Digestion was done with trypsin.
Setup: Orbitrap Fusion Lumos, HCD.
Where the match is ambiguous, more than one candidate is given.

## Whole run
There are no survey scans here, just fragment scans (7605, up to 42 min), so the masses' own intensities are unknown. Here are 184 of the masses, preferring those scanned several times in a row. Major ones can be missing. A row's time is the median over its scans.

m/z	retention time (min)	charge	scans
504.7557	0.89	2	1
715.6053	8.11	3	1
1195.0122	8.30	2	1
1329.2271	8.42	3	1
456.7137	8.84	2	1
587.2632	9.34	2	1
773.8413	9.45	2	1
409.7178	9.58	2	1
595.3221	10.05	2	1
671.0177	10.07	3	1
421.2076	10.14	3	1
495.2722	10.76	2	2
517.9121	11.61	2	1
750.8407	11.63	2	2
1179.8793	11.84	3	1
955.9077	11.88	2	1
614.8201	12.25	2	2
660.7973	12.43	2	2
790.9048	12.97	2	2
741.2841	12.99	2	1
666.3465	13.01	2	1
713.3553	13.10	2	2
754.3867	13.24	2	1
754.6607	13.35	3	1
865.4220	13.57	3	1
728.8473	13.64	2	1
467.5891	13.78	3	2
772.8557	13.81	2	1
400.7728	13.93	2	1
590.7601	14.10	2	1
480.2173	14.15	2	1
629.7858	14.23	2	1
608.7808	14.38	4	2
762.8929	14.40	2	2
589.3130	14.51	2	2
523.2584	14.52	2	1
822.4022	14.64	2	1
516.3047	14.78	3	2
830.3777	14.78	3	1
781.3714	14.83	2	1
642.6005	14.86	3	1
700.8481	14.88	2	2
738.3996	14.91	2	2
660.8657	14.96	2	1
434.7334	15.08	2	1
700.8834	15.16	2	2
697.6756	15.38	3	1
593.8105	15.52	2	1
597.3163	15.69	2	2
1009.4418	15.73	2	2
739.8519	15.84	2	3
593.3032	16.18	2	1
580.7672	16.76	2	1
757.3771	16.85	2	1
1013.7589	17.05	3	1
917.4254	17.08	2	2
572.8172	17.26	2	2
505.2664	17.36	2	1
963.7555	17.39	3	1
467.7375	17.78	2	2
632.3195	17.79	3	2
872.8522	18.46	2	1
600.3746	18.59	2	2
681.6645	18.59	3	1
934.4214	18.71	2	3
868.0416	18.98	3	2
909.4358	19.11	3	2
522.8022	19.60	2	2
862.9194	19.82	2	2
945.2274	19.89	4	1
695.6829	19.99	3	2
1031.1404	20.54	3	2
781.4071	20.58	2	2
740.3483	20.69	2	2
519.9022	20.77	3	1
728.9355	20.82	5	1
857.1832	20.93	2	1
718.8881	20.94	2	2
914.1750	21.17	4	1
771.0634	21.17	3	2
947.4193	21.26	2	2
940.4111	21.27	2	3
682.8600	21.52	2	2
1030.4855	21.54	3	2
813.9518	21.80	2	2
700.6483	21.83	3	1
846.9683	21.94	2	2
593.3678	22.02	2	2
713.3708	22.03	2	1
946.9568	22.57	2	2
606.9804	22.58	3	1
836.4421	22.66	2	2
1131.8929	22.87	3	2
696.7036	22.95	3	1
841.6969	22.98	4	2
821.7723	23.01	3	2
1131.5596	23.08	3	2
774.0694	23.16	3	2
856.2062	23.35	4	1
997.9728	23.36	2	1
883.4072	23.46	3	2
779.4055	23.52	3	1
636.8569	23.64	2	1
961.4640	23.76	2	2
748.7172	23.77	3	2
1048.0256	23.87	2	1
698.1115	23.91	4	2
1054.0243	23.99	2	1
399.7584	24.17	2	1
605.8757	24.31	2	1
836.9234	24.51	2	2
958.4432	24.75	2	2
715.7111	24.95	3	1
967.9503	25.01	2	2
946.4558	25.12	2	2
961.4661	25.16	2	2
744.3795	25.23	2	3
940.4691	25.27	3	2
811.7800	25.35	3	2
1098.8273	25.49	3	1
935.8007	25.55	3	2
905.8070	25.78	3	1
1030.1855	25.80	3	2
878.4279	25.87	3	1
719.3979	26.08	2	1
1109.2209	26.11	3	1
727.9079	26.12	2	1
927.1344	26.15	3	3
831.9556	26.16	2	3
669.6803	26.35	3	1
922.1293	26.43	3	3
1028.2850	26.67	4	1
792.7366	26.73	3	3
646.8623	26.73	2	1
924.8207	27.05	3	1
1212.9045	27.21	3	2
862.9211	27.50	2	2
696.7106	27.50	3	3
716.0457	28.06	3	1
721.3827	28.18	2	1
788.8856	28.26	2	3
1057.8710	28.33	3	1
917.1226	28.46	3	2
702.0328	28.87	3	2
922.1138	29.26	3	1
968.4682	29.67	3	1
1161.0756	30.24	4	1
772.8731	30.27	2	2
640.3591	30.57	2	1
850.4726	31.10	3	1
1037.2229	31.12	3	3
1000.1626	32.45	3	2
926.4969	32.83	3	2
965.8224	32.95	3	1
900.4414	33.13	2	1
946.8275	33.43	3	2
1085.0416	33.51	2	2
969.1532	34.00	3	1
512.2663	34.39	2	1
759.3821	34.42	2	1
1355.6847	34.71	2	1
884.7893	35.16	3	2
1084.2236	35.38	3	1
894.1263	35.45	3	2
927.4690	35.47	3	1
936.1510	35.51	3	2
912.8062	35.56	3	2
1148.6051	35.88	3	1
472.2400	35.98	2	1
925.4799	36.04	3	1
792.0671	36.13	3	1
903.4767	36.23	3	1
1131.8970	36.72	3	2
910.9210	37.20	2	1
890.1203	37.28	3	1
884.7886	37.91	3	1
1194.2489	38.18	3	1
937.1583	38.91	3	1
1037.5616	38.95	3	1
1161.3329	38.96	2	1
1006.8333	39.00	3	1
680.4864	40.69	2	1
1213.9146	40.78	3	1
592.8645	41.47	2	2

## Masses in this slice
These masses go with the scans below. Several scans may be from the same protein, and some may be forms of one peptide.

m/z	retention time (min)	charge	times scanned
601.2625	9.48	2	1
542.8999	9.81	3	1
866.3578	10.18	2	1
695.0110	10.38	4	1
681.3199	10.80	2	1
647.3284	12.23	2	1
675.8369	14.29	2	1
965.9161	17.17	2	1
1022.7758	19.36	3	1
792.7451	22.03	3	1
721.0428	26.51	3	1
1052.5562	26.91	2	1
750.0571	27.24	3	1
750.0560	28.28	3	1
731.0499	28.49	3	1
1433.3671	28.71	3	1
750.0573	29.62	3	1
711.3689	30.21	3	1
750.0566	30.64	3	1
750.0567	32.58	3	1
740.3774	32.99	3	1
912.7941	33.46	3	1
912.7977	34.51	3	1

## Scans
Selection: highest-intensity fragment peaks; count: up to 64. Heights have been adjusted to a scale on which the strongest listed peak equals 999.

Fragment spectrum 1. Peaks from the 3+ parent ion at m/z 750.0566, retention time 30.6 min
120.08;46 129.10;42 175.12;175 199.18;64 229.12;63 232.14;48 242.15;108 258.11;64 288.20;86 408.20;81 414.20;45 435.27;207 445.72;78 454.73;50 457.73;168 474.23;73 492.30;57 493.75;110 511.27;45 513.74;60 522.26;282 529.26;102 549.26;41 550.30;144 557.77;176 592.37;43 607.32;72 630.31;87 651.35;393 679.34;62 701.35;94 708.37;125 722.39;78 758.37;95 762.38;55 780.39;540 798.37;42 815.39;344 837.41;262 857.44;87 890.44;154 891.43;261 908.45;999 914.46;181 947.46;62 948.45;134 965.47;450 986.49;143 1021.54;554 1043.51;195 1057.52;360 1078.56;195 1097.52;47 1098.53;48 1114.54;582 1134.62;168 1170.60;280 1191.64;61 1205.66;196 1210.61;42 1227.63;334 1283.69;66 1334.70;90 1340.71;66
Matched peaks:
m/z 908.45: y7
m/z 1114.54: b10
m/z 1021.54: y8
m/z 780.39: y6
m/z 651.35: y5
m/z 815.39: b7
m/z 1227.63: b11
m/z 522.26: b9²⁺
m/z 891.43: y7-NH3
m/z 435.27: y3
m/z 1205.66: y10
m/z 1043.51: b9
m/z 914.46: b8
m/z 557.77: b10²⁺
m/z 175.12: y1
m/z 1134.62: y9
m/z 457.73: b8²⁺
m/z 890.44: y7-H2O
m/z 550.30: y4
m/z 242.15: int. IQ
m/z 701.35: b6
m/z 1334.70: y11
m/z 630.31: b5
m/z 288.20: y2
m/z 408.20: b7²⁺
m/z 445.72: y7-H2O²⁺
m/z 1340.71: b12
m/z 258.11: int. E[+57.0215]A
m/z 229.12: int. DL
m/z 513.74: b9-NH3²⁺
m/z 762.38: y6-H2O
m/z 454.73: y7²⁺
m/z 1098.53: b10-NH3 M+1
m/z 1097.52: b10-NH3
m/z 120.08: immonium F
m/z 414.20: int. ANVE
m/z 511.27: y8²⁺
m/z 798.37: b7-NH3
m/z 549.26: b10-NH3²⁺
Peptide: KSDLE[+57.0215]ANVEALIQETDFLR
How sure: 0.35
Runners-up: KSD[+57.0215]LEANVEALIQETDFLR, 0.30; anything else, 0.35

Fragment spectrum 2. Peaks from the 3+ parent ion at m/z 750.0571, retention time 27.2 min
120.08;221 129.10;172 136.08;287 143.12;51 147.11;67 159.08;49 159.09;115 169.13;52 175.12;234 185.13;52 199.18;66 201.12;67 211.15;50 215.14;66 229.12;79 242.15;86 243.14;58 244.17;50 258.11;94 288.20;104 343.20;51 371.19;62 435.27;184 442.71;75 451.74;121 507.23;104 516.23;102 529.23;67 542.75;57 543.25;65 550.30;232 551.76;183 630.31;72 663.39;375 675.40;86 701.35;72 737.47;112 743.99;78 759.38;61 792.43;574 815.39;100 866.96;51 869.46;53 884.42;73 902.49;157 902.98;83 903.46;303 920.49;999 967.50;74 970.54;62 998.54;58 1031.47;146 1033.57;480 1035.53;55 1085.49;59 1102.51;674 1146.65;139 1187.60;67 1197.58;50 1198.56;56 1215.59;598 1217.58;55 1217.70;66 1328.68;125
Matched peaks:
m/z 920.49: y7
m/z 1102.51: b10
m/z 1215.59: b11
m/z 792.43: y6
m/z 1033.57: y8
m/z 663.39: y5
m/z 903.46: y7-NH3
m/z 175.12: y1
m/z 550.30: y4
m/z 120.08: immonium F
m/z 435.27: y3
m/z 551.76: b10²⁺
m/z 1031.47: b9
m/z 1146.65: y9
m/z 1328.68: b12
m/z 451.74: y7-H2O²⁺
m/z 288.20: y2
m/z 507.23: b9-H2O²⁺
m/z 516.23: b9²⁺
m/z 815.39: b7
m/z 258.11: int. E[+57.0215]A
m/z 242.15: int. IQ
m/z 229.12: int. DL
m/z 442.71: b8-H2O²⁺
m/z 884.42: b8-H2O
m/z 630.31: b5
m/z 701.35: b6
m/z 201.12: int. DL-CO
m/z 1187.60: a11
m/z 1217.70: y10
m/z 215.14: int. EI-CO
m/z 543.25: b10-H2O²⁺ M+1
m/z 371.19: int. LE[+57.0215]A
m/z 243.14: int. EI
m/z 542.75: b10-H2O²⁺
m/z 1198.56: b11-NH3
m/z 185.13: int. AL
m/z 1197.58: b11-H2O
Peptide: KSDLE[+57.0215]ANSEALIQEIDFLR
How sure: 0.35
Runners-up: KSD[+57.0215]LEANSEALIQEIDFLR, 0.30; anything else, 0.35

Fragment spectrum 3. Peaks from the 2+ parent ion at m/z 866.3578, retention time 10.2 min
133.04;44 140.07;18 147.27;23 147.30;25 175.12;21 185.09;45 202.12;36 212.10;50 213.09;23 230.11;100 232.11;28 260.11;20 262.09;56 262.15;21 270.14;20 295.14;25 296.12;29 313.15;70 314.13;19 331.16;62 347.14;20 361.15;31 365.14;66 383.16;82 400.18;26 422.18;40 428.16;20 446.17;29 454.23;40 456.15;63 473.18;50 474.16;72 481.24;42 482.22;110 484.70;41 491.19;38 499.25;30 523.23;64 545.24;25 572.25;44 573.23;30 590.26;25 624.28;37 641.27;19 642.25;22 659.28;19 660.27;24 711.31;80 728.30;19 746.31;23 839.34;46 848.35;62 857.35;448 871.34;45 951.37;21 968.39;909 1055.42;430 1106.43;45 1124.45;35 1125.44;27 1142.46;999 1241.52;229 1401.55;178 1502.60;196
Matched peaks:
m/z 1142.46: y10
m/z 968.39: y8
m/z 857.35: precursor-H2O²⁺
m/z 1055.42: y9
m/z 1241.52: y11
m/z 1502.60: y13
m/z 1401.55: y12
m/z 230.11: b2
m/z 711.31: y6
m/z 474.16: b4-NH3
m/z 313.15: b3-H2O
m/z 523.23: y4
m/z 331.16: b3
m/z 262.09: int. TC[+57.0215]
m/z 212.10: b2-H2O
m/z 473.18: b4-H2O
m/z 871.34: y7
m/z 185.09: int. SP
m/z 133.04: immonium C(cam)
m/z 572.25: b5-H2O
m/z 484.70: y8²⁺
m/z 422.18: y3
m/z 491.19: b4
m/z 624.28: y5
m/z 202.12: a2
m/z 1124.45: y10-H2O
m/z 361.15: int. TC[+57.0215]V
m/z 573.23: b5-NH3
m/z 446.17: int. PC[+57.0215]ST
m/z 232.11: int. C[+57.0215]V-CO
m/z 1125.44: y10-NH3
m/z 590.26: b5
m/z 660.27: b6-NH3
m/z 746.31: b7-H2O
m/z 213.09: b2-NH3
m/z 175.12: y1
m/z 951.37: y8-NH3
m/z 262.15: y2
m/z 260.11: int. C[+57.0215]V
m/z 347.14: int. C[+57.0215]VS
m/z 659.28: b6-H2O
m/z 314.13: b3-NH3
Peptide: QTTC[+57.0215]VSSPC[+57.0215]STTC[+57.0215]SR
How sure: 0.99

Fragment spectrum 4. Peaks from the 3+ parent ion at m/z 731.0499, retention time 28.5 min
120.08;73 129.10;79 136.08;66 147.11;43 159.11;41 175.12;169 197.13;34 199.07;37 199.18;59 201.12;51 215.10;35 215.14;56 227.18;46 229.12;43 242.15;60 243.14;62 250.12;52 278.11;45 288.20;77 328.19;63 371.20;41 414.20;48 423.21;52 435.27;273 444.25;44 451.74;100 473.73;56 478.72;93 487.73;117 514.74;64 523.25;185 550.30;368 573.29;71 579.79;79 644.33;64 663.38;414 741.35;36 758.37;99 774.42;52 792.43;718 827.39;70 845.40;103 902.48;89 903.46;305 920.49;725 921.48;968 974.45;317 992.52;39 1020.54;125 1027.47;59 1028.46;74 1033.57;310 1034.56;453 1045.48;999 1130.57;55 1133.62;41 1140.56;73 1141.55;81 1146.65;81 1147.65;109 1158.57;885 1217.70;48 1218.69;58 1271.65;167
Matched peaks:
m/z 1045.48: b10
m/z 1158.57: b11
m/z 920.49: y7
m/z 792.43: y6
m/z 663.38: y5
m/z 550.30: y4
m/z 974.45: b9
m/z 1033.57: y8
m/z 903.46: y7-NH3
m/z 435.27: y3
m/z 523.25: b10²⁺
m/z 175.12: y1
m/z 1271.65: b12
m/z 487.73: b9²⁺
m/z 1147.65: y9 M+1
m/z 845.40: b8
m/z 451.74: y7-H2O²⁺
m/z 758.37: b7
m/z 478.72: b9-H2O²⁺
m/z 902.48: y7-H2O
m/z 1141.55: b11-NH3
m/z 1146.65: y9
m/z 579.79: b11²⁺
m/z 288.20: y2
m/z 1028.46: b10-NH3
m/z 1140.56: b11-H2O
m/z 120.08: immonium F
m/z 573.29: b5
m/z 827.39: b8-H2O
m/z 514.74: b10-NH3²⁺
m/z 644.33: b6
m/z 243.14: int. LE
m/z 242.15: int. IQ
m/z 199.18: int. LI-CO
m/z 1027.47: b10-H2O
m/z 215.14: int. LE-CO
m/z 1130.57: a11
m/z 774.42: y13²⁺
m/z 423.21: b8²⁺
m/z 201.12: int. DL-CO
m/z 414.20: b8-H2O²⁺
m/z 1217.70: y10
m/z 227.18: int. LI
m/z 444.25: b4
m/z 229.12: int. DL
m/z 371.20: int. IQE
m/z 741.35: b7-NH3
Peptide: KSDLEANSEALIQEIDFLR
How sure: 0.99

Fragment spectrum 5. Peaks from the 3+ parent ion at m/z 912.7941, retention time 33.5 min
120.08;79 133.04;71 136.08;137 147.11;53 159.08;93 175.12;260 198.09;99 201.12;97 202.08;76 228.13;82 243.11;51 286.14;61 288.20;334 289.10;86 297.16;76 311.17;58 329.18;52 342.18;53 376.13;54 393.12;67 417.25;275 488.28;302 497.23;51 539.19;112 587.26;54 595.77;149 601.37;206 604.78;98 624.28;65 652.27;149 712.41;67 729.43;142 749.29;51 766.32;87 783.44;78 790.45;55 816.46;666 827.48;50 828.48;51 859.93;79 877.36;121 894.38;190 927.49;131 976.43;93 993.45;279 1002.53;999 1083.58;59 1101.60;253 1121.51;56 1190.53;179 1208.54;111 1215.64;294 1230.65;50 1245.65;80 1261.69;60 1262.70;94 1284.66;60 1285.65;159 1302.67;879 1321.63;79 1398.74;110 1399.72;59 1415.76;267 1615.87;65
Matched peaks:
m/z 1002.53: y8
m/z 1302.67: y11
m/z 816.46: y7
m/z 288.20: y2
m/z 488.28: y4
m/z 1215.64: y10
m/z 993.45: b8
m/z 417.25: y3
m/z 1415.76: y12
m/z 175.12: y1
m/z 1101.60: y9
m/z 601.37: y5
m/z 894.38: b7
m/z 1190.53: b10-H2O
m/z 1285.65: y11-NH3
m/z 652.27: b5
m/z 729.43: y6
m/z 136.08: immonium Y
m/z 877.36: b7-NH3
m/z 539.19: b4
m/z 1208.54: b10
m/z 1398.74: y12-NH3
m/z 201.12: int. SL
m/z 976.43: b8-NH3
m/z 766.32: b6
m/z 289.10: int. C[+57.0215]Q
m/z 228.13: int. LN
m/z 1321.63: b11
m/z 202.08: int. SN
m/z 133.04: immonium C(cam)
m/z 393.12: b3-H2O
m/z 712.41: y6-NH3
m/z 624.28: a5
m/z 1615.87: y14
m/z 286.14: int. VE[+57.0215]
m/z 1284.66: y11-H2O
m/z 1083.58: y9-H2O
m/z 311.17: int. QSL-H2O
m/z 1121.51: b9
m/z 376.13: int. SC[+57.0215]Q
m/z 342.18: int. NQV
m/z 329.18: int. QSL
m/z 243.11: int. NQ
m/z 749.29: b6-NH3
Peptide: YSC[+57.0215]QLNQVQSLISNVE[+57.0215]SQLAEIR
How sure: 0.90

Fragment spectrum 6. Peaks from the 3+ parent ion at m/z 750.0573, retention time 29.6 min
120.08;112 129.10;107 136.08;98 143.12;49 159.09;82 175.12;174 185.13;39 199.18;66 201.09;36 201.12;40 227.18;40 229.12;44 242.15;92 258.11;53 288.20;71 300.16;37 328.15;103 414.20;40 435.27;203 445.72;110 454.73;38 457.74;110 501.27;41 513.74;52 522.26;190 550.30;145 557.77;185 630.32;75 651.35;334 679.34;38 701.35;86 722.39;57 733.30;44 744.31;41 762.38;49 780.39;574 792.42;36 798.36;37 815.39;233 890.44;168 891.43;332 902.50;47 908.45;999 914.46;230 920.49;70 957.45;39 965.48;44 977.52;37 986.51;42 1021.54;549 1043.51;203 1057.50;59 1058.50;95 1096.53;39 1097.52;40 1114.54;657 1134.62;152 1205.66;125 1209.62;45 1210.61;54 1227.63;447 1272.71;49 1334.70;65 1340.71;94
Matched peaks:
m/z 908.45: y7
m/z 1114.54: b10
m/z 780.39: y6
m/z 1021.54: y8
m/z 1227.63: b11
m/z 651.35: y5
m/z 891.43: y7-NH3
m/z 815.39: b7
m/z 914.46: b8
m/z 1043.51: b9
m/z 435.27: y3
m/z 522.26: b9²⁺
m/z 557.77: b10²⁺
m/z 175.12: y1
m/z 890.44: y7-H2O
m/z 1134.62: y9
m/z 550.30: y4
m/z 1205.66: y10
m/z 120.08: immonium F
m/z 457.74: b8²⁺
m/z 445.72: y7-H2O²⁺
m/z 1340.71: b12
m/z 242.15: int. IQ
m/z 701.35: b6
m/z 630.32: b5
m/z 288.20: y2
m/z 199.18: int. LI-CO
m/z 1334.70: y11
m/z 1210.61: b11-NH3
m/z 258.11: int. QE
m/z 513.74: b9-NH3²⁺
m/z 762.38: y6-H2O
m/z 1209.62: b11-H2O
m/z 229.12: int. VE
m/z 501.27: b4
m/z 1097.52: b10-NH3
m/z 201.12: int. VE-CO
m/z 227.18: int. LI
m/z 414.20: int. EANV
m/z 185.13: int. AL
m/z 1096.53: b10-H2O
m/z 454.73: y7²⁺
m/z 798.36: b7-NH3
m/z 300.16: int. VEA
m/z 201.09: int. EA
Peptide: KSD[+57.0215]LEANVEALIQETDFLR
How sure: 0.55
Runners-up: anything else, 0.45

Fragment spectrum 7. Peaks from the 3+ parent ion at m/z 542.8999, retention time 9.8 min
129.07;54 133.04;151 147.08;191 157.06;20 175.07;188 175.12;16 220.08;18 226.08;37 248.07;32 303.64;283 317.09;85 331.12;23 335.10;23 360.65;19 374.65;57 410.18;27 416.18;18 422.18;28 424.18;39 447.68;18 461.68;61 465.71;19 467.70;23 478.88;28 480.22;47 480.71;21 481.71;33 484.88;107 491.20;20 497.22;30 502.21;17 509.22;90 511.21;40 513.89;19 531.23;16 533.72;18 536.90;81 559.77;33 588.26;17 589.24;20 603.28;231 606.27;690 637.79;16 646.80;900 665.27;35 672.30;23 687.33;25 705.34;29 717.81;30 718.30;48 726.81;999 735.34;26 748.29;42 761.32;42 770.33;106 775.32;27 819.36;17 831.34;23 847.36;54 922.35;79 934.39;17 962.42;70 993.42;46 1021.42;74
Matched peaks:
m/z 726.81: y12²⁺
m/z 646.80: y11²⁺
m/z 606.27: y5
m/z 303.64: y5²⁺
m/z 603.28: y10²⁺
m/z 147.08: a2
m/z 175.07: b2
m/z 133.04: immonium C(cam)
m/z 484.88: y12³⁺
m/z 770.33: y13²⁺
m/z 509.22: y4
m/z 317.09: b3-H2O
m/z 536.90: precursor-H2O³⁺
m/z 922.35: b8
m/z 1021.42: b9
m/z 962.42: y8
m/z 461.68: b8²⁺
m/z 847.36: y7-H2O
m/z 718.30: y12-NH3²⁺
m/z 993.42: a9
m/z 761.32: y13-H2O²⁺
m/z 511.21: b9²⁺
m/z 424.18: y7-H2O²⁺
m/z 665.27: b6
m/z 481.71: y8²⁺
m/z 559.77: y9²⁺
m/z 248.07: int. SC[+57.0215]
m/z 717.81: y12-H2O²⁺
m/z 705.34: y6
m/z 422.18: y3
m/z 687.33: y6-H2O
m/z 335.10: b3
m/z 491.20: y4-H2O
m/z 589.24: y5-NH3
m/z 157.06: b2-H2O
m/z 513.89: y13³⁺
m/z 220.08: int. SC[+57.0215]-CO
m/z 588.26: y5-H2O
m/z 502.21: b9-H2O²⁺
m/z 637.79: y11-H2O²⁺
m/z 175.12: y1
Peptide: SSC[+57.0215]SSRPC[+57.0215]VPSSC[+57.0215]R
How sure: 0.99

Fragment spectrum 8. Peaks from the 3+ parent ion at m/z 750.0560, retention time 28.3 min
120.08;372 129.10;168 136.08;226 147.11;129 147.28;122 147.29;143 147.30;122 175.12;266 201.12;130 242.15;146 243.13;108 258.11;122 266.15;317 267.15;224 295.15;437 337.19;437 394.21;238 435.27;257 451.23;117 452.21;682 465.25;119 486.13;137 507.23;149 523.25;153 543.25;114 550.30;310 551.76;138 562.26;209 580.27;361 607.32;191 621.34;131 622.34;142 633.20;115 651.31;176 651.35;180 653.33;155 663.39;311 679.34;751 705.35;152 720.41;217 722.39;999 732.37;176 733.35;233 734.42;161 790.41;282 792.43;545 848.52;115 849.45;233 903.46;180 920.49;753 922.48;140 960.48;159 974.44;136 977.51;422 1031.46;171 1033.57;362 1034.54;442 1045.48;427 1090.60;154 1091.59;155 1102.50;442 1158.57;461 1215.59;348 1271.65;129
Matched peaks:
m/z 920.49: y7
m/z 792.43: y6
m/z 1102.50: b10
m/z 120.08: immonium F
m/z 1033.57: y8
m/z 1215.59: b11
m/z 663.39: y5
m/z 550.30: y4
m/z 175.12: y1
m/z 435.27: y3
m/z 903.46: y7-NH3
m/z 1031.46: b9
m/z 507.23: b9-H2O²⁺
m/z 551.76: b10²⁺
m/z 543.25: b10-NH3²⁺
Peptide: KSDLEANSE[+57.0215]ALIQEIDFLR
How sure: 0.20
Runners-up: KSDLE[+57.0215]ANSEALIQEIDFLR, 0.15; KSD[+57.0215]LEANSEALIQEIDFLR, 0.15; KSDLEANSEALIQE[+57.0215]IDFLR, 0.10; anything else, 0.40

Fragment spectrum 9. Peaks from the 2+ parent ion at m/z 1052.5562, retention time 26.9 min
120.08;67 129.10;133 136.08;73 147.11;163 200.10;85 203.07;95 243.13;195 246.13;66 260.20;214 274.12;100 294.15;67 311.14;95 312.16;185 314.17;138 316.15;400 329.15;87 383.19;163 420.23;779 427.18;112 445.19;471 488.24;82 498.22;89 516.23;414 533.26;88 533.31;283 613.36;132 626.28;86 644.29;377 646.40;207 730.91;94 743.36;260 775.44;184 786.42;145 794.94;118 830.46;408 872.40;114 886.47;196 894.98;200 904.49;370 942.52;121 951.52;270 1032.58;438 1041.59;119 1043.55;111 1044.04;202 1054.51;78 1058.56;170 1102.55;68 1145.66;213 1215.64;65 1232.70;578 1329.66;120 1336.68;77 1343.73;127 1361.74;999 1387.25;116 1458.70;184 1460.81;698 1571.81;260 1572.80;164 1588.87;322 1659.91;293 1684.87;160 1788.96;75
Matched peaks:
m/z 1361.74: y11
m/z 420.23: y3
m/z 1460.81: y12
m/z 1232.70: y10
m/z 445.19: b4
m/z 1032.58: y8
m/z 516.23: b5
m/z 830.46: y14²⁺
m/z 316.15: b3
m/z 644.29: b6
m/z 904.49: y7
m/z 1588.87: y13
m/z 1659.91: y14
m/z 533.31: y4
m/z 951.52: y16²⁺
m/z 743.36: b7
m/z 260.20: y2
m/z 1145.66: y9
m/z 646.40: y5
m/z 1044.04: precursor-NH3²⁺
m/z 894.98: y15²⁺
m/z 886.47: y7-H2O
m/z 243.13: int. LE
m/z 1458.70: b13
m/z 775.44: y6
m/z 147.11: y1
m/z 1684.87: b15
m/z 786.42: y13-NH3²⁺
m/z 314.17: int. LEA
m/z 129.10: y1-H2O
m/z 1343.73: y11-H2O
m/z 942.52: y16-H2O²⁺
m/z 1329.66: b12
m/z 794.94: y13²⁺
m/z 872.40: b8
m/z 427.18: b4-H2O
m/z 1043.55: precursor-H2O²⁺
m/z 274.12: int. IC[+57.0215]
m/z 311.14: int. EAQ-H2O
m/z 203.07: b2
m/z 730.91: y12²⁺
m/z 498.22: b5-H2O
m/z 329.15: int. EAQ
m/z 626.28: b6-H2O
m/z 200.10: int. AQ
m/z 488.24: a5
m/z 1054.51: b10-H2O
m/z 1788.96: y15
m/z 246.13: int. IC[+57.0215]-CO
Peptide: SDLEAQVESLKEELIC[+57.0215]LK
How sure: 0.45
Runners-up: SDLEAQVESLKEELLC[+57.0215]LK, 0.45

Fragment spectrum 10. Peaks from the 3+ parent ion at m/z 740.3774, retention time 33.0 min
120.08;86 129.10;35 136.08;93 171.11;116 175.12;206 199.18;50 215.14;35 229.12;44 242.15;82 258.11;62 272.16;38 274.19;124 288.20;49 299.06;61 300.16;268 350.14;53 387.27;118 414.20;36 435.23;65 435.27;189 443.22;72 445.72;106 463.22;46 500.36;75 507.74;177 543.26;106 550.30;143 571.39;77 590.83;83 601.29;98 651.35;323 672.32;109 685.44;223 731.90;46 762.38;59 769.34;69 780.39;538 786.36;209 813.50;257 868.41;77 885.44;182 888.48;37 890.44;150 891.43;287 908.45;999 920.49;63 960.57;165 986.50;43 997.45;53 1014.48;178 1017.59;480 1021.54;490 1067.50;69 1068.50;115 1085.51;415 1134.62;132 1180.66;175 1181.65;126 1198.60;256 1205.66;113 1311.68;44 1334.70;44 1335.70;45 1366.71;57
Matched peaks:
m/z 908.45: y7
m/z 780.39: y6
m/z 1021.54: y8
m/z 1085.51: b10
m/z 651.35: y5
m/z 891.43: y7-NH3
m/z 300.16: int. VEA
m/z 1198.60: b11
m/z 786.36: b7
m/z 175.12: y1
m/z 435.27: y3
m/z 885.44: b8
m/z 1014.48: b9
m/z 507.74: b9²⁺
m/z 890.44: y7-H2O
m/z 550.30: y4
m/z 1134.62: y9
m/z 1068.50: b10-NH3
m/z 1205.66: y10
m/z 672.32: b6
m/z 445.72: y7-H2O²⁺
m/z 543.26: b10²⁺
m/z 601.29: b5
m/z 120.08: immonium F
m/z 242.15: int. IQ
m/z 868.41: b8-NH3
m/z 443.22: b8²⁺
m/z 769.34: b7-NH3
m/z 1067.50: b10-H2O
m/z 258.11: int. QE
m/z 762.38: y6-H2O
m/z 997.45: b9-NH3
m/z 288.20: y2
m/z 1335.70: y11 M+1
m/z 229.12: int. DL
m/z 1334.70: y11
m/z 1311.68: b12
m/z 414.20: int. EANV
Peptide: KS[+27.9949]DLEANVEALIQETDFLR
How sure: 0.60
Runners-up: [+27.9949]-KSDLEANVEALIQETDFLR, 0.25; anything else, 0.15

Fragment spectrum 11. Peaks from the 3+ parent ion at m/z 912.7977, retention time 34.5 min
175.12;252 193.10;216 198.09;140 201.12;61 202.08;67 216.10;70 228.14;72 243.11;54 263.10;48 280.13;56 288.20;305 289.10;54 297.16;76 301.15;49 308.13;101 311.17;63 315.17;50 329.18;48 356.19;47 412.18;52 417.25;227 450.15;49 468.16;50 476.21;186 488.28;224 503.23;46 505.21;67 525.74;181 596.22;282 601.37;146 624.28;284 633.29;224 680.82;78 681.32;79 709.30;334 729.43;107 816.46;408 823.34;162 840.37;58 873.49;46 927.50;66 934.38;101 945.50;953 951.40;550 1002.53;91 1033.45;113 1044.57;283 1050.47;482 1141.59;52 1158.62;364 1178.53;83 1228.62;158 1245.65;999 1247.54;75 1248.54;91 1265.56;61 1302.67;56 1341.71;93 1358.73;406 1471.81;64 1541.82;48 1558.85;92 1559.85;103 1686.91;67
Matched peaks:
m/z 1245.65: y11
m/z 945.50: y8
m/z 951.40: b7
m/z 1050.47: b8
m/z 816.46: y7
m/z 1358.73: y12
m/z 1158.62: y10
m/z 709.30: b5
m/z 288.20: y2
m/z 1044.57: y9
m/z 596.22: b4
m/z 175.12: y1
m/z 417.25: y3
m/z 488.28: y4
m/z 193.10: a1
m/z 823.34: b6
m/z 1228.62: y11-NH3
m/z 601.37: y5
m/z 198.09: int. QS-H2O
m/z 1033.45: b8-NH3
m/z 729.43: y6
m/z 1559.85: y14 M+1
m/z 934.38: b7-NH3
m/z 308.13: b2
m/z 1341.71: y12-NH3
m/z 1558.85: y14
m/z 1248.54: b10-NH3
m/z 1178.53: b9
m/z 297.16: int. VQS-H2O
m/z 228.14: int. LN
m/z 216.10: int. QS
m/z 1686.91: y15
m/z 202.08: int. SN
m/z 927.50: y8-H2O
m/z 1471.81: y13
m/z 311.17: int. QSL-H2O
m/z 1265.56: b10
m/z 201.12: int. SL
m/z 280.13: a2
m/z 243.11: int. NQ
m/z 289.10: int. C[+57.0215]Q
m/z 1141.59: y10-NH3
m/z 315.17: int. VQS
m/z 468.16: b3
m/z 450.15: b3-H2O
m/z 301.15: int. SNV
m/z 329.18: int. QSL
m/z 1541.82: y14-NH3
m/z 356.19: int. QLN
Peptide: [+57.0215]-YSC[+57.0215]QLNQVQSLISNVESQLAEIR
How sure: 0.30
Runners-up: anything else, 0.70

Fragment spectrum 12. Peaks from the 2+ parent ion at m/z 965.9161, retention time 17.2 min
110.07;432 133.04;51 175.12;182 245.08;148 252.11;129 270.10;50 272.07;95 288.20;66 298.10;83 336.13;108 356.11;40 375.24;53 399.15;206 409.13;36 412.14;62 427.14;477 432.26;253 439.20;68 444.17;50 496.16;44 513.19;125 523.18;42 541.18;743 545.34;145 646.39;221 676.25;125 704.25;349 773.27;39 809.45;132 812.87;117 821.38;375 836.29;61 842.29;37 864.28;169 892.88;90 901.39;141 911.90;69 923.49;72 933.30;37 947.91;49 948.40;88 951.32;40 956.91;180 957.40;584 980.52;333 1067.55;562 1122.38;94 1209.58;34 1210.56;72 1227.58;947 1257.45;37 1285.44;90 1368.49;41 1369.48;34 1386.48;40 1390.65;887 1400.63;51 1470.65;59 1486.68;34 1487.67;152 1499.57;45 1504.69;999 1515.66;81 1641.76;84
Matched peaks:
m/z 1504.69: y13
m/z 1227.58: y11
m/z 1390.65: y12
m/z 541.18: b4
m/z 957.40: precursor-NH3²⁺
m/z 1067.55: y10
m/z 427.14: b3
m/z 110.07: immonium H
m/z 821.38: y14²⁺
m/z 704.25: b5
m/z 980.52: y9
m/z 432.26: y4
m/z 646.39: y6
m/z 399.15: a3
m/z 175.12: y1
m/z 956.91: precursor-H2O²⁺
m/z 864.28: b6
m/z 1487.67: y13-NH3
m/z 545.34: y5
m/z 901.39: y15²⁺
m/z 809.45: y7
m/z 252.11: int. HN
m/z 513.19: a4
m/z 676.25: a5
m/z 812.87: y14-NH3²⁺
m/z 272.07: b2-H2O
m/z 1122.38: b9
m/z 892.88: y15-NH3²⁺
m/z 1285.44: b10
m/z 1641.76: y14
m/z 298.10: int. C[+57.0215]H
m/z 1210.56: y11-NH3
m/z 923.49: y8
m/z 288.20: y2
m/z 412.14: int. C[+57.0215]HN
m/z 836.29: a6
m/z 375.24: y3
m/z 133.04: immonium C(cam)
m/z 270.10: int. C[+57.0215]H-CO
m/z 1499.57: b12
m/z 496.16: b8-NH3²⁺
m/z 523.18: b4-H2O
m/z 1368.49: b11-H2O
m/z 1386.48: b11
m/z 951.32: b7
m/z 1257.45: a10
m/z 933.30: b7-H2O
m/z 409.13: b3-H2O
m/z 1486.68: y13-H2O
m/z 1209.58: y11-H2O
Peptide: [+42.0106]-SC[+57.0215]HNYC[+57.0215]SGNYTLGSLR
How sure: 0.99

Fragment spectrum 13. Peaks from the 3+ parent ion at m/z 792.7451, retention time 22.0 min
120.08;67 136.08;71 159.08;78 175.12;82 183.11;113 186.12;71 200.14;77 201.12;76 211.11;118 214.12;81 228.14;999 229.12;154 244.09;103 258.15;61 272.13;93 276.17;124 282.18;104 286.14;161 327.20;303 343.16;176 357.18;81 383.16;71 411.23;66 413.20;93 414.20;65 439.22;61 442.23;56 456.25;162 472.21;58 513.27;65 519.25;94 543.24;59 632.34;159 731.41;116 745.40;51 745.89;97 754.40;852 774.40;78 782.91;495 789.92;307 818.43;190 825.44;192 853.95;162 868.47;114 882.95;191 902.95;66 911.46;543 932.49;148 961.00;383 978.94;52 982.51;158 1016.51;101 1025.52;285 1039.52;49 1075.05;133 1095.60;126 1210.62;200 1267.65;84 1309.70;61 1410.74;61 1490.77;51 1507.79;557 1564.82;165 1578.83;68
Matched peaks:
m/z 228.14: b2
m/z 754.40: y13²⁺
m/z 1507.79: y13
m/z 911.46: y16²⁺
m/z 961.00: y17²⁺
m/z 789.92: y14²⁺
m/z 327.20: b3
m/z 1025.52: y18²⁺
m/z 1210.62: y10
m/z 825.44: y15²⁺
m/z 343.16: int. NVE
m/z 456.25: b4
m/z 632.34: y5
m/z 982.51: y8
m/z 229.12: int. VE
m/z 1075.05: y19²⁺
m/z 1095.60: y9
m/z 276.17: y2
m/z 211.11: b2-NH3
m/z 731.41: y6
m/z 868.47: y7
m/z 183.11: int. TV-H2O
m/z 244.09: int. D[+57.0215]A
m/z 1016.51: y18-H2O²⁺
m/z 745.89: y13-NH3²⁺
m/z 519.25: y4
m/z 272.13: int. VD[+57.0215]
m/z 413.20: int. PTVD
m/z 175.12: y1
m/z 214.12: int. NV
m/z 357.18: int. LNE
m/z 200.14: a2
m/z 201.12: int. TV
m/z 186.12: int. NV-CO
m/z 1578.83: y14
m/z 902.95: y16-NH3²⁺
m/z 414.20: int. VD[+57.0215]AA
m/z 1410.74: y12
m/z 439.22: b4-NH3
m/z 1309.70: y11
m/z 472.21: int. EVD[+57.0215]A
m/z 442.23: int. NVEV
m/z 1490.77: b14-H2O
m/z 745.40: y13-H2O²⁺
Peptide: LNVEVD[+57.0215]AAPTVDLNHVLNETR
How sure: 0.60
Runners-up: LNVE[+57.0215]VDAAPTVDLNHVLNETR, 0.10; anything else, 0.30

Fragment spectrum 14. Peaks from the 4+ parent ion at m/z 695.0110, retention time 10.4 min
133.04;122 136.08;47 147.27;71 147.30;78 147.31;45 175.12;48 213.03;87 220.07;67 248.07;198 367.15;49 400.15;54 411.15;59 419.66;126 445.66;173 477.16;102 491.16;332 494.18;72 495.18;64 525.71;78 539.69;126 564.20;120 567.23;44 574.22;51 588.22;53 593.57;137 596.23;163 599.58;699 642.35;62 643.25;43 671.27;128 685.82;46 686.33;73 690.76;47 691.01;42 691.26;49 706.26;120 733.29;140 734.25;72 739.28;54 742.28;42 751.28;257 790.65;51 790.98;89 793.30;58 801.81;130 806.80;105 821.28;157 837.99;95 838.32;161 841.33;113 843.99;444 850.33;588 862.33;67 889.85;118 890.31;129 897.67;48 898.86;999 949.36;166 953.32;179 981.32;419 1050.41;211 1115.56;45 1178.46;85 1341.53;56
Matched peaks:
m/z 898.86: y14²⁺
m/z 599.58: y14³⁺
m/z 850.33: y13²⁺
m/z 843.99: y19³⁺
m/z 981.32: b7
m/z 491.16: b7²⁺
m/z 751.28: y11²⁺
m/z 1050.41: y8
m/z 248.07: b2
m/z 953.32: a7
m/z 949.36: y7
m/z 596.23: y4
m/z 821.28: b6
m/z 733.29: y5
m/z 801.81: y12²⁺
m/z 671.27: y10²⁺
m/z 539.69: b8²⁺
m/z 133.04: immonium C(cam)
m/z 706.26: y16³⁺
m/z 564.20: b4
m/z 889.85: y14-H2O²⁺
m/z 841.33: y13-H2O²⁺
m/z 790.98: y18³⁺ M+1
m/z 1178.46: y9
m/z 525.71: y8²⁺
m/z 220.07: a2
m/z 862.33: y6
m/z 495.18: y3
m/z 411.15: b6²⁺
m/z 793.30: y12-NH3²⁺
m/z 1341.53: y10
m/z 588.22: b9²⁺
m/z 790.65: y18³⁺
m/z 574.22: int. C[+57.0215]C[+57.0215]RP
m/z 691.26: precursor-NH3⁴⁺ M+2
m/z 367.15: y5²⁺
m/z 175.12: y1
m/z 690.76: precursor-NH3⁴⁺
m/z 136.08: immonium Y
m/z 567.23: y13³⁺
m/z 643.25: b5-H2O
m/z 691.01: precursor-NH3⁴⁺ M+1
m/z 742.28: y11-H2O²⁺
Peptide: SC[+57.0215]C[+57.0215]RPC[+57.0215]C[+57.0215]PPTC[+57.0215]YQTSEHTC[+57.0215]C[+57.0215]R
How sure: 0.99

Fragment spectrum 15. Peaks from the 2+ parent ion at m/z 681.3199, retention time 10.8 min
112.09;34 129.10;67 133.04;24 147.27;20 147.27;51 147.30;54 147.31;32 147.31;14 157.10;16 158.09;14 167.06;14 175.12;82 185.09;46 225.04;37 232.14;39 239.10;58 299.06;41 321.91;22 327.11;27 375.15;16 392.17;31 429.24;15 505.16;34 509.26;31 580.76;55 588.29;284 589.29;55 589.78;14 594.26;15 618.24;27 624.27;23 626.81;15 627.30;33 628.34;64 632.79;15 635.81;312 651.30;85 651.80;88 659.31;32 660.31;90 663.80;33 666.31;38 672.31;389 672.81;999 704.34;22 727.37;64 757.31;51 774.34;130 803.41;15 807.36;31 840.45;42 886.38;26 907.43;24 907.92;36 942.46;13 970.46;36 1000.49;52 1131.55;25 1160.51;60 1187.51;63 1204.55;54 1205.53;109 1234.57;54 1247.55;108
Matched peaks:
m/z 672.81: precursor-NH3²⁺
m/z 672.31: precursor-H2O²⁺
m/z 588.29: y5
m/z 774.34: b6
m/z 1247.55: y10-NH3
m/z 175.12: y1
m/z 727.37: y6-NH3
m/z 1187.51: b10
m/z 1160.51: y9-NH3
m/z 580.76: y9-NH3²⁺
m/z 1000.49: y8-NH3
m/z 757.31: b6-NH3
m/z 185.09: b2
m/z 840.45: y7-NH3
m/z 232.14: y2
m/z 970.46: b8
m/z 505.16: b4
m/z 112.09: immonium R-NH3
m/z 392.17: y3
m/z 509.26: y8²⁺
m/z 618.24: b5
m/z 327.11: b3-H2O
m/z 133.04: immonium C(cam)
m/z 624.27: y10-NH3²⁺
m/z 375.15: y3-NH3
m/z 157.10: a2
m/z 429.24: y7²⁺
m/z 594.26: b10²⁺
m/z 632.79: y10²⁺
m/z 158.09: y1-NH3
Peptide: PSC[+57.0215]C[+57.0215]LRPVC[+57.0215]GR
How sure: 0.99

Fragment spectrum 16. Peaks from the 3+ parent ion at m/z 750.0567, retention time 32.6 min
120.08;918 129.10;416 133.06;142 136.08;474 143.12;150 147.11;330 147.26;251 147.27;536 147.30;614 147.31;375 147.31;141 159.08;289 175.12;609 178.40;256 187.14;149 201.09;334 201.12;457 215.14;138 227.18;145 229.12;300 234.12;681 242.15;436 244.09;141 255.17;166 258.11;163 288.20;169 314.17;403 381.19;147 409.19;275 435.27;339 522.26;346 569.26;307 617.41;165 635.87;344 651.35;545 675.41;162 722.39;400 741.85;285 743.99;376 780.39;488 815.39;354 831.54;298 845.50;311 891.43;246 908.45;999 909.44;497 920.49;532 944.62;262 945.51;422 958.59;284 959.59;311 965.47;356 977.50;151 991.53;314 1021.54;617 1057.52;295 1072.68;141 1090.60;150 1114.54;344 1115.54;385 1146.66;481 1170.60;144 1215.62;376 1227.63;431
Matched peaks:
m/z 908.45: y7
m/z 120.08: immonium F
m/z 1021.54: y8
m/z 175.12: y1
m/z 651.35: y5
m/z 780.39: y6
m/z 1227.63: b11
m/z 314.17: int. EAL
m/z 1115.54: b10 M+1
m/z 815.39: b7
m/z 522.26: b9²⁺
m/z 1114.54: b10
m/z 435.27: y3
m/z 891.43: y7-NH3
m/z 288.20: y2
Peptide: KSDLE[+57.0215]ANVEALIQETDFLR
How sure: 0.35
Runners-up: KSD[+57.0215]LEANVEALIQETDFLR, 0.30; anything else, 0.35

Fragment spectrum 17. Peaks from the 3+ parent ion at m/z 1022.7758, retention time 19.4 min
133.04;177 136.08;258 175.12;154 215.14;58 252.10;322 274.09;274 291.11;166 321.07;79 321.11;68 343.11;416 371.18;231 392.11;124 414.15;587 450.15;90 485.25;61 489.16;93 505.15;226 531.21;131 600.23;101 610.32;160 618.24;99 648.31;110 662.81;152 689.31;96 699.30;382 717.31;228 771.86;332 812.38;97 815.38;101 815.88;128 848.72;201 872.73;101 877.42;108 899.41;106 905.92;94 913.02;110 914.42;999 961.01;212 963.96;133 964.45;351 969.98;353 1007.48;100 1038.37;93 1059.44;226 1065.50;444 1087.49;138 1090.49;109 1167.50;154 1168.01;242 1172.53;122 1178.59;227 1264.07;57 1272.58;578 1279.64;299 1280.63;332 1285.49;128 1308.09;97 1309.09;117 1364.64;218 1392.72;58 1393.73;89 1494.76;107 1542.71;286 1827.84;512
Matched peaks:
m/z 914.42: y16²⁺
m/z 1827.84: y16
m/z 964.45: y17²⁺ M+1
m/z 771.86: y13²⁺
m/z 1542.71: y13
m/z 1168.01: y20²⁺ M+1
m/z 1059.44: y8
m/z 133.04: immonium C(cam)
m/z 610.32: y4
m/z 1167.50: y20²⁺
m/z 175.12: y1
m/z 1087.49: y19²⁺
m/z 963.96: y17²⁺
m/z 815.88: y14²⁺ M+1
m/z 392.11: b3
m/z 1172.53: y9
m/z 899.41: y7
m/z 815.38: y14²⁺
m/z 1007.48: y18²⁺
m/z 812.38: y6
m/z 905.92: y16-NH3²⁺
Peptide: AC[+57.0215]C[+57.0215]ARLC[+57.0215]C[+57.0215]SVPTSPATTIC[+57.0215]SSDKFC[+57.0215]R picked at isotope +1
How sure: 0.90

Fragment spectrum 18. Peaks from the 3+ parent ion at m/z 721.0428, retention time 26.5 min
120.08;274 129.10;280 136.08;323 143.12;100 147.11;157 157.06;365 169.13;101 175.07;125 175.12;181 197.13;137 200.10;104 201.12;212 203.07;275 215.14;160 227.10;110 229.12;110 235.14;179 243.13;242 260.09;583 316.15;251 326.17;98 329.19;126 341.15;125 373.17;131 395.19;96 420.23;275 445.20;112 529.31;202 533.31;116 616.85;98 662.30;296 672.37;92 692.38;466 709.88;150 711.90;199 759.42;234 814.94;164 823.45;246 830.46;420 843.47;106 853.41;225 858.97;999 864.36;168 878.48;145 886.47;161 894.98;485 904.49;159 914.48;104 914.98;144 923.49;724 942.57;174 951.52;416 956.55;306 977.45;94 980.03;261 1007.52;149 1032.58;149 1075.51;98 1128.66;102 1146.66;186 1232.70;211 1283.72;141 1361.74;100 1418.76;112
Matched peaks:
m/z 858.97: y14²⁺
m/z 923.49: y15²⁺
m/z 129.10: y1-H2O
m/z 203.07: b2
m/z 420.23: y3
m/z 980.03: y16²⁺
m/z 316.15: b3
m/z 823.45: y13²⁺
m/z 759.42: y12²⁺
m/z 1232.70: y10
m/z 814.94: y13-NH3²⁺
m/z 886.47: y7-H2O
m/z 904.49: y7
m/z 147.11: y1
m/z 709.88: y11²⁺
m/z 1032.58: y8
m/z 914.98: y15-NH3²⁺
m/z 373.17: int. VE[+57.0215]S
m/z 175.07: a2
m/z 533.31: y4
m/z 1418.76: y11
m/z 445.20: b4
m/z 914.48: y15-H2O²⁺
m/z 616.85: y10²⁺
Peptide: SDLEAQVE[+57.0215]SLKEELIC[+57.0215]LK
How sure: 0.45
Runners-up: SDLEAQVE[+57.0215]SLKEELLC[+57.0215]LK, 0.45

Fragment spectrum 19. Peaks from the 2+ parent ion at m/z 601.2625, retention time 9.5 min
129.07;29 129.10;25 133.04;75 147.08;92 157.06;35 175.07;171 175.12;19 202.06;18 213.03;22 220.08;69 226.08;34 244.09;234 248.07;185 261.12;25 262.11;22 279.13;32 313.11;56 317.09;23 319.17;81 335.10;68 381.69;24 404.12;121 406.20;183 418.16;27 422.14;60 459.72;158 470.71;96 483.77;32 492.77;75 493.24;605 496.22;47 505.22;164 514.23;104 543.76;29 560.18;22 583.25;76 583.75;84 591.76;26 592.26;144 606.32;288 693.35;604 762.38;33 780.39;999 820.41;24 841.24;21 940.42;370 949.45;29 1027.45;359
Matched peaks:
m/z 780.39: y8
m/z 493.24: y5
m/z 693.35: y7
m/z 940.42: y9
m/z 1027.45: y10
m/z 606.32: y6
m/z 244.09: b3-H2O
m/z 248.07: int. SC[+57.0215]
m/z 406.20: y4
m/z 175.07: b2
m/z 505.22: y10-H2O²⁺
m/z 592.26: precursor-H2O²⁺
m/z 404.12: b4-H2O
m/z 514.23: y10²⁺
m/z 470.71: y9²⁺
m/z 147.08: a2
m/z 319.17: y3
m/z 133.04: immonium C(cam)
m/z 220.08: int. SC[+57.0215]-CO
m/z 335.10: int. SSC[+57.0215]
m/z 422.14: b4
m/z 157.06: b2-H2O
m/z 762.38: y8-H2O
m/z 381.69: y8-H2O²⁺
m/z 317.09: int. SSC[+57.0215]-H2O
m/z 262.11: b3
m/z 175.12: y1
Peptide: SSSC[+57.0215]SSLSSGSR
How sure: 0.99

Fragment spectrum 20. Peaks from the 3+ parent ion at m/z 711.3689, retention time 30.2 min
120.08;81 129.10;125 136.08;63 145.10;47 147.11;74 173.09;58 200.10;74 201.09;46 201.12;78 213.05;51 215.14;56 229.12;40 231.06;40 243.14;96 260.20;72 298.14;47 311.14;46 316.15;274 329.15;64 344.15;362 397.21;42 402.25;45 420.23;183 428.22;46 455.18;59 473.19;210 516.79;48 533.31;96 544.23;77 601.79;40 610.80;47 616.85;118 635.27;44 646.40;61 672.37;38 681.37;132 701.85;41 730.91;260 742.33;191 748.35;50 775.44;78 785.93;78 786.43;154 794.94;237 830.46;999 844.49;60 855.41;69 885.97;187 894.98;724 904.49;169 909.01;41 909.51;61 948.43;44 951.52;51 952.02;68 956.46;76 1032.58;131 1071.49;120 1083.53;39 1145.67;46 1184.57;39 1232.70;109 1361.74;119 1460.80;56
Matched peaks:
m/z 830.46: y14²⁺
m/z 894.98: y15²⁺
m/z 344.15: b3
m/z 316.15: a3
m/z 730.91: y12²⁺
m/z 794.94: y13²⁺
m/z 473.19: b4
m/z 885.97: y15-H2O²⁺
m/z 420.23: y3
m/z 904.49: y7
m/z 786.43: y13-NH3²⁺
m/z 681.37: y11²⁺
m/z 1032.58: y8
m/z 129.10: y1-H2O
m/z 1361.74: y11
m/z 616.85: y10²⁺
m/z 1232.70: y10
m/z 243.14: int. LE
m/z 533.31: y4
m/z 775.44: y6
m/z 201.12: int. SL
m/z 785.93: y13-H2O²⁺
m/z 544.23: b5
m/z 147.11: y1
m/z 200.10: int. AQ
m/z 260.20: y2
m/z 952.02: y16²⁺ M+1
m/z 329.15: int. EAQ
m/z 646.40: y5
m/z 455.18: b4-H2O
m/z 173.09: int. EA-CO
m/z 215.14: int. LE-CO
m/z 1460.80: y12
m/z 213.05: b2-H2O
m/z 951.52: y16²⁺
m/z 516.79: y8²⁺
m/z 311.14: int. EAQ-H2O
m/z 428.22: int. EAQV
m/z 1145.67: y9
m/z 201.09: int. EA
m/z 229.12: int. DL
m/z 231.06: b2
m/z 672.37: y11-H2O²⁺
Peptide: [+27.9949]-SDLEAQVESLKEELIC[+57.0215]LK
How sure: 0.40
Runners-up: [+27.9949]-SDLEAQVESLKEELLC[+57.0215]LK, 0.40; anything else, 0.20

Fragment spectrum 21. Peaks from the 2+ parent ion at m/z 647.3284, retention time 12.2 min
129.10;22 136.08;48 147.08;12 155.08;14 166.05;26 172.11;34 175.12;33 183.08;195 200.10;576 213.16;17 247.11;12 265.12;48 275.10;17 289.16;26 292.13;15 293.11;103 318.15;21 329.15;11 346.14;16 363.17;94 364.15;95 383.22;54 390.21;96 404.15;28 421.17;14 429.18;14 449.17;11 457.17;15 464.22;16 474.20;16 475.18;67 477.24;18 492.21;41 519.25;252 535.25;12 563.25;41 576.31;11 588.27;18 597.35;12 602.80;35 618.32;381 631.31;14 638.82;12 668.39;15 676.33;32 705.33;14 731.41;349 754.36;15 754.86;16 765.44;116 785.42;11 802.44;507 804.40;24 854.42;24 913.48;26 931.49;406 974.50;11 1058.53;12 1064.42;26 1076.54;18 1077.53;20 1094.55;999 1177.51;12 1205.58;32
Matched peaks:
m/z 1094.55: y9
m/z 200.10: b2
m/z 802.44: y7
m/z 931.49: y8
m/z 618.32: y5
m/z 731.41: y6
m/z 519.25: y4
m/z 183.08: b2-NH3
m/z 293.11: int. YE
m/z 390.21: y3
m/z 364.15: int. YEA
m/z 363.17: b3
m/z 475.18: b4-NH3
m/z 136.08: immonium Y
m/z 265.12: int. YE-CO
m/z 563.25: b5
m/z 492.21: b4
m/z 602.80: y10-H2O²⁺
m/z 172.11: a2
m/z 175.12: y1
m/z 676.33: b6
m/z 1205.58: y10-NH3
m/z 913.48: y8-H2O
m/z 289.16: y2
m/z 1077.53: y9-NH3
m/z 1076.54: y9-H2O
m/z 477.24: int. YEAL
m/z 275.10: int. YE-H2O
m/z 213.16: int. LV
m/z 464.22: a4
m/z 346.14: b3-NH3
m/z 474.20: b4-H2O
m/z 292.13: int. QY
m/z 421.17: int. QYE
m/z 638.82: precursor-NH3²⁺
m/z 535.25: a5
m/z 785.42: y7-NH3
Peptide: AQYEALVETNR
How sure: 0.99

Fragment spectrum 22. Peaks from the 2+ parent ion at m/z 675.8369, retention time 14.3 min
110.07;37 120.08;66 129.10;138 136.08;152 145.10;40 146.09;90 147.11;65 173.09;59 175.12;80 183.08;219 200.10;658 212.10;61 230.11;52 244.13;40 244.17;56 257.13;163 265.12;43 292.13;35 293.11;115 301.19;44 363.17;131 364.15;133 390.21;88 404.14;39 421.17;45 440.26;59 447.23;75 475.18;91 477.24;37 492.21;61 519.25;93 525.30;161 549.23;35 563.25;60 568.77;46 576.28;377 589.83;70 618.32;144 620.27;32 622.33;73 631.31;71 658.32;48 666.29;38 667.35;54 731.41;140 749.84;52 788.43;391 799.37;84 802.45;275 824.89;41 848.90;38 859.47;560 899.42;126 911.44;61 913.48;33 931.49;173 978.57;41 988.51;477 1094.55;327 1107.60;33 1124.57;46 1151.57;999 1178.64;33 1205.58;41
Matched peaks:
m/z 1151.57: y9
m/z 200.10: b2
m/z 859.47: y7
m/z 988.51: y8
m/z 788.43: y6
m/z 576.28: y4
m/z 183.08: b2-NH3
m/z 136.08: immonium Y
m/z 364.15: int. YEA
m/z 363.17: b3
m/z 293.11: int. YE
m/z 475.18: b4-NH3
m/z 390.21: y3
m/z 175.12: y1
m/z 631.31: y10-H2O²⁺
m/z 492.21: b4
m/z 563.25: b5
m/z 658.32: b6-H2O
m/z 421.17: int. QYE
m/z 265.12: int. YE-CO
m/z 477.24: int. YEAL
m/z 292.13: int. QY
Peptide: AQYEALVE[+57.0215]TNR
How sure: 0.35
Runners-up: AQYE[+57.0215]ALVETNR, 0.20; anything else, 0.45

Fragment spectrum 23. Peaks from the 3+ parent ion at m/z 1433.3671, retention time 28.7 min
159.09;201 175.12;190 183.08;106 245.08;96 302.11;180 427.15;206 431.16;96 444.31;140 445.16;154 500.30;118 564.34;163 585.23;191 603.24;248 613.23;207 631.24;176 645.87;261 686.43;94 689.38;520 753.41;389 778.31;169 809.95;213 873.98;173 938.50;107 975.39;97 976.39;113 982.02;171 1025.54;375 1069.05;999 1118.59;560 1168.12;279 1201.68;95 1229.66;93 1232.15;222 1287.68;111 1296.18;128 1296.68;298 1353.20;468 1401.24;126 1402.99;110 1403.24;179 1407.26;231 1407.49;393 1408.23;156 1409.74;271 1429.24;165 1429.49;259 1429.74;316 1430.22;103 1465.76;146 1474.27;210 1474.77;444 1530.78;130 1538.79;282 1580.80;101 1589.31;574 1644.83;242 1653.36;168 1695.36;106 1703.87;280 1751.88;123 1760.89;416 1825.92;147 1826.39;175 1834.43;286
Matched peaks:
m/z 1069.05: y18²⁺
m/z 1589.31: y27²⁺
m/z 1118.59: y19²⁺
m/z 689.38: y11²⁺
m/z 1353.20: y23²⁺
m/z 1474.77: y25²⁺ M+1
m/z 1760.89: y30²⁺
m/z 753.41: y12²⁺
m/z 1025.54: y17²⁺
m/z 1296.68: y22²⁺ M+1
m/z 1834.43: y31²⁺
m/z 1538.79: y26²⁺
m/z 1703.87: y29²⁺
m/z 1168.12: y20²⁺
m/z 1409.74: y24²⁺
m/z 645.87: y10²⁺
m/z 603.24: a5
m/z 1644.83: y28-NH3²⁺
m/z 1232.15: y21²⁺
m/z 809.95: y13²⁺
m/z 1474.27: y25²⁺
m/z 613.23: b5-H2O
m/z 427.15: b4-H2O
m/z 159.09: immonium W
m/z 175.12: y1
m/z 302.11: int. DW
m/z 631.24: b5
m/z 873.98: y14²⁺
m/z 982.02: y16²⁺
m/z 778.31: b6
m/z 564.34: y9²⁺
m/z 445.16: b4
m/z 1825.92: y31-NH3²⁺
m/z 1465.76: y25-NH3²⁺
m/z 444.31: y3
m/z 1296.18: y22²⁺
m/z 1401.24: y24-NH3²⁺
m/z 1751.88: y30-H2O²⁺
m/z 500.30: y8²⁺
m/z 976.39: b8-H2O M+1
m/z 938.50: y15²⁺
m/z 183.08: b2-H2O
m/z 1695.36: y29-NH3²⁺
m/z 1580.80: y27-NH3²⁺
m/z 975.39: b8-H2O
m/z 245.08: int. ED
m/z 431.16: int. EDW
m/z 686.43: y5
Peptide: EAEDWFNTQTEELNQQVVSSSEQLQSYQAEIIELRR
How sure: 0.99

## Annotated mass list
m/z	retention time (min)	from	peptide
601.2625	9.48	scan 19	SSSC[+57.0215]SSLSSGSR
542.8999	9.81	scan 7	SSC[+57.0215]SSRPC[+57.0215]VPSSC[+57.0215]R
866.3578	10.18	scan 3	QTTC[+57.0215]VSSPC[+57.0215]STTC[+57.0215]SR
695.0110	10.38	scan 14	SC[+57.0215]C[+57.0215]RPC[+57.0215]C[+57.0215]PPTC[+57.0215]YQTSEHTC[+57.0215]C[+57.0215]R
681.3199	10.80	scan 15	PSC[+57.0215]C[+57.0215]LRPVC[+57.0215]GR
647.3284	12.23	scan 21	AQYEALVETNR
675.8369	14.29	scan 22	AQYEALVE[+57.0215]TNR (only a guess)
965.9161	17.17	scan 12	[+42.0106]-SC[+57.0215]HNYC[+57.0215]SGNYTLGSLR
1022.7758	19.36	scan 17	AC[+57.0215]C[+57.0215]ARLC[+57.0215]C[+57.0215]SVPTSPATTIC[+57.0215]SSDKFC[+57.0215]R picked at isotope +1
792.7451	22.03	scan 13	LNVEVD[+57.0215]AAPTVDLNHVLNETR (uncertain)
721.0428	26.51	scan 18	SDLEAQVE[+57.0215]SLKEELIC[+57.0215]LK (I or L uncertain)
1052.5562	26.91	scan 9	SDLEAQVESLKEELIC[+57.0215]LK (I or L uncertain)
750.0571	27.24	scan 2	KSDLE[+57.0215]ANSEALIQEIDFLR (only a guess)
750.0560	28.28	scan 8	KSDLEANSE[+57.0215]ALIQEIDFLR (only a guess)
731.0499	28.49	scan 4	KSDLEANSEALIQEIDFLR
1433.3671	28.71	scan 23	EAEDWFNTQTEELNQQVVSSSEQLQSYQAEIIELRR
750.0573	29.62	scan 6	KSD[+57.0215]LEANVEALIQETDFLR (uncertain)
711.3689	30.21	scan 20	[+27.9949]-SDLEAQVESLKEELIC[+57.0215]LK (I or L uncertain)
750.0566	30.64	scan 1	KSDLE[+57.0215]ANVEALIQETDFLR (only a guess)
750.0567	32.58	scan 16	KSDLE[+57.0215]ANVEALIQETDFLR (only a guess)
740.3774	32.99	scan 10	KS[+27.9949]DLEANVEALIQETDFLR (site uncertain)
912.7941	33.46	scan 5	YSC[+57.0215]QLNQVQSLISNVE[+57.0215]SQLAEIR
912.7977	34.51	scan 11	[+57.0215]-YSC[+57.0215]QLNQVQSLISNVESQLAEIR (only a guess)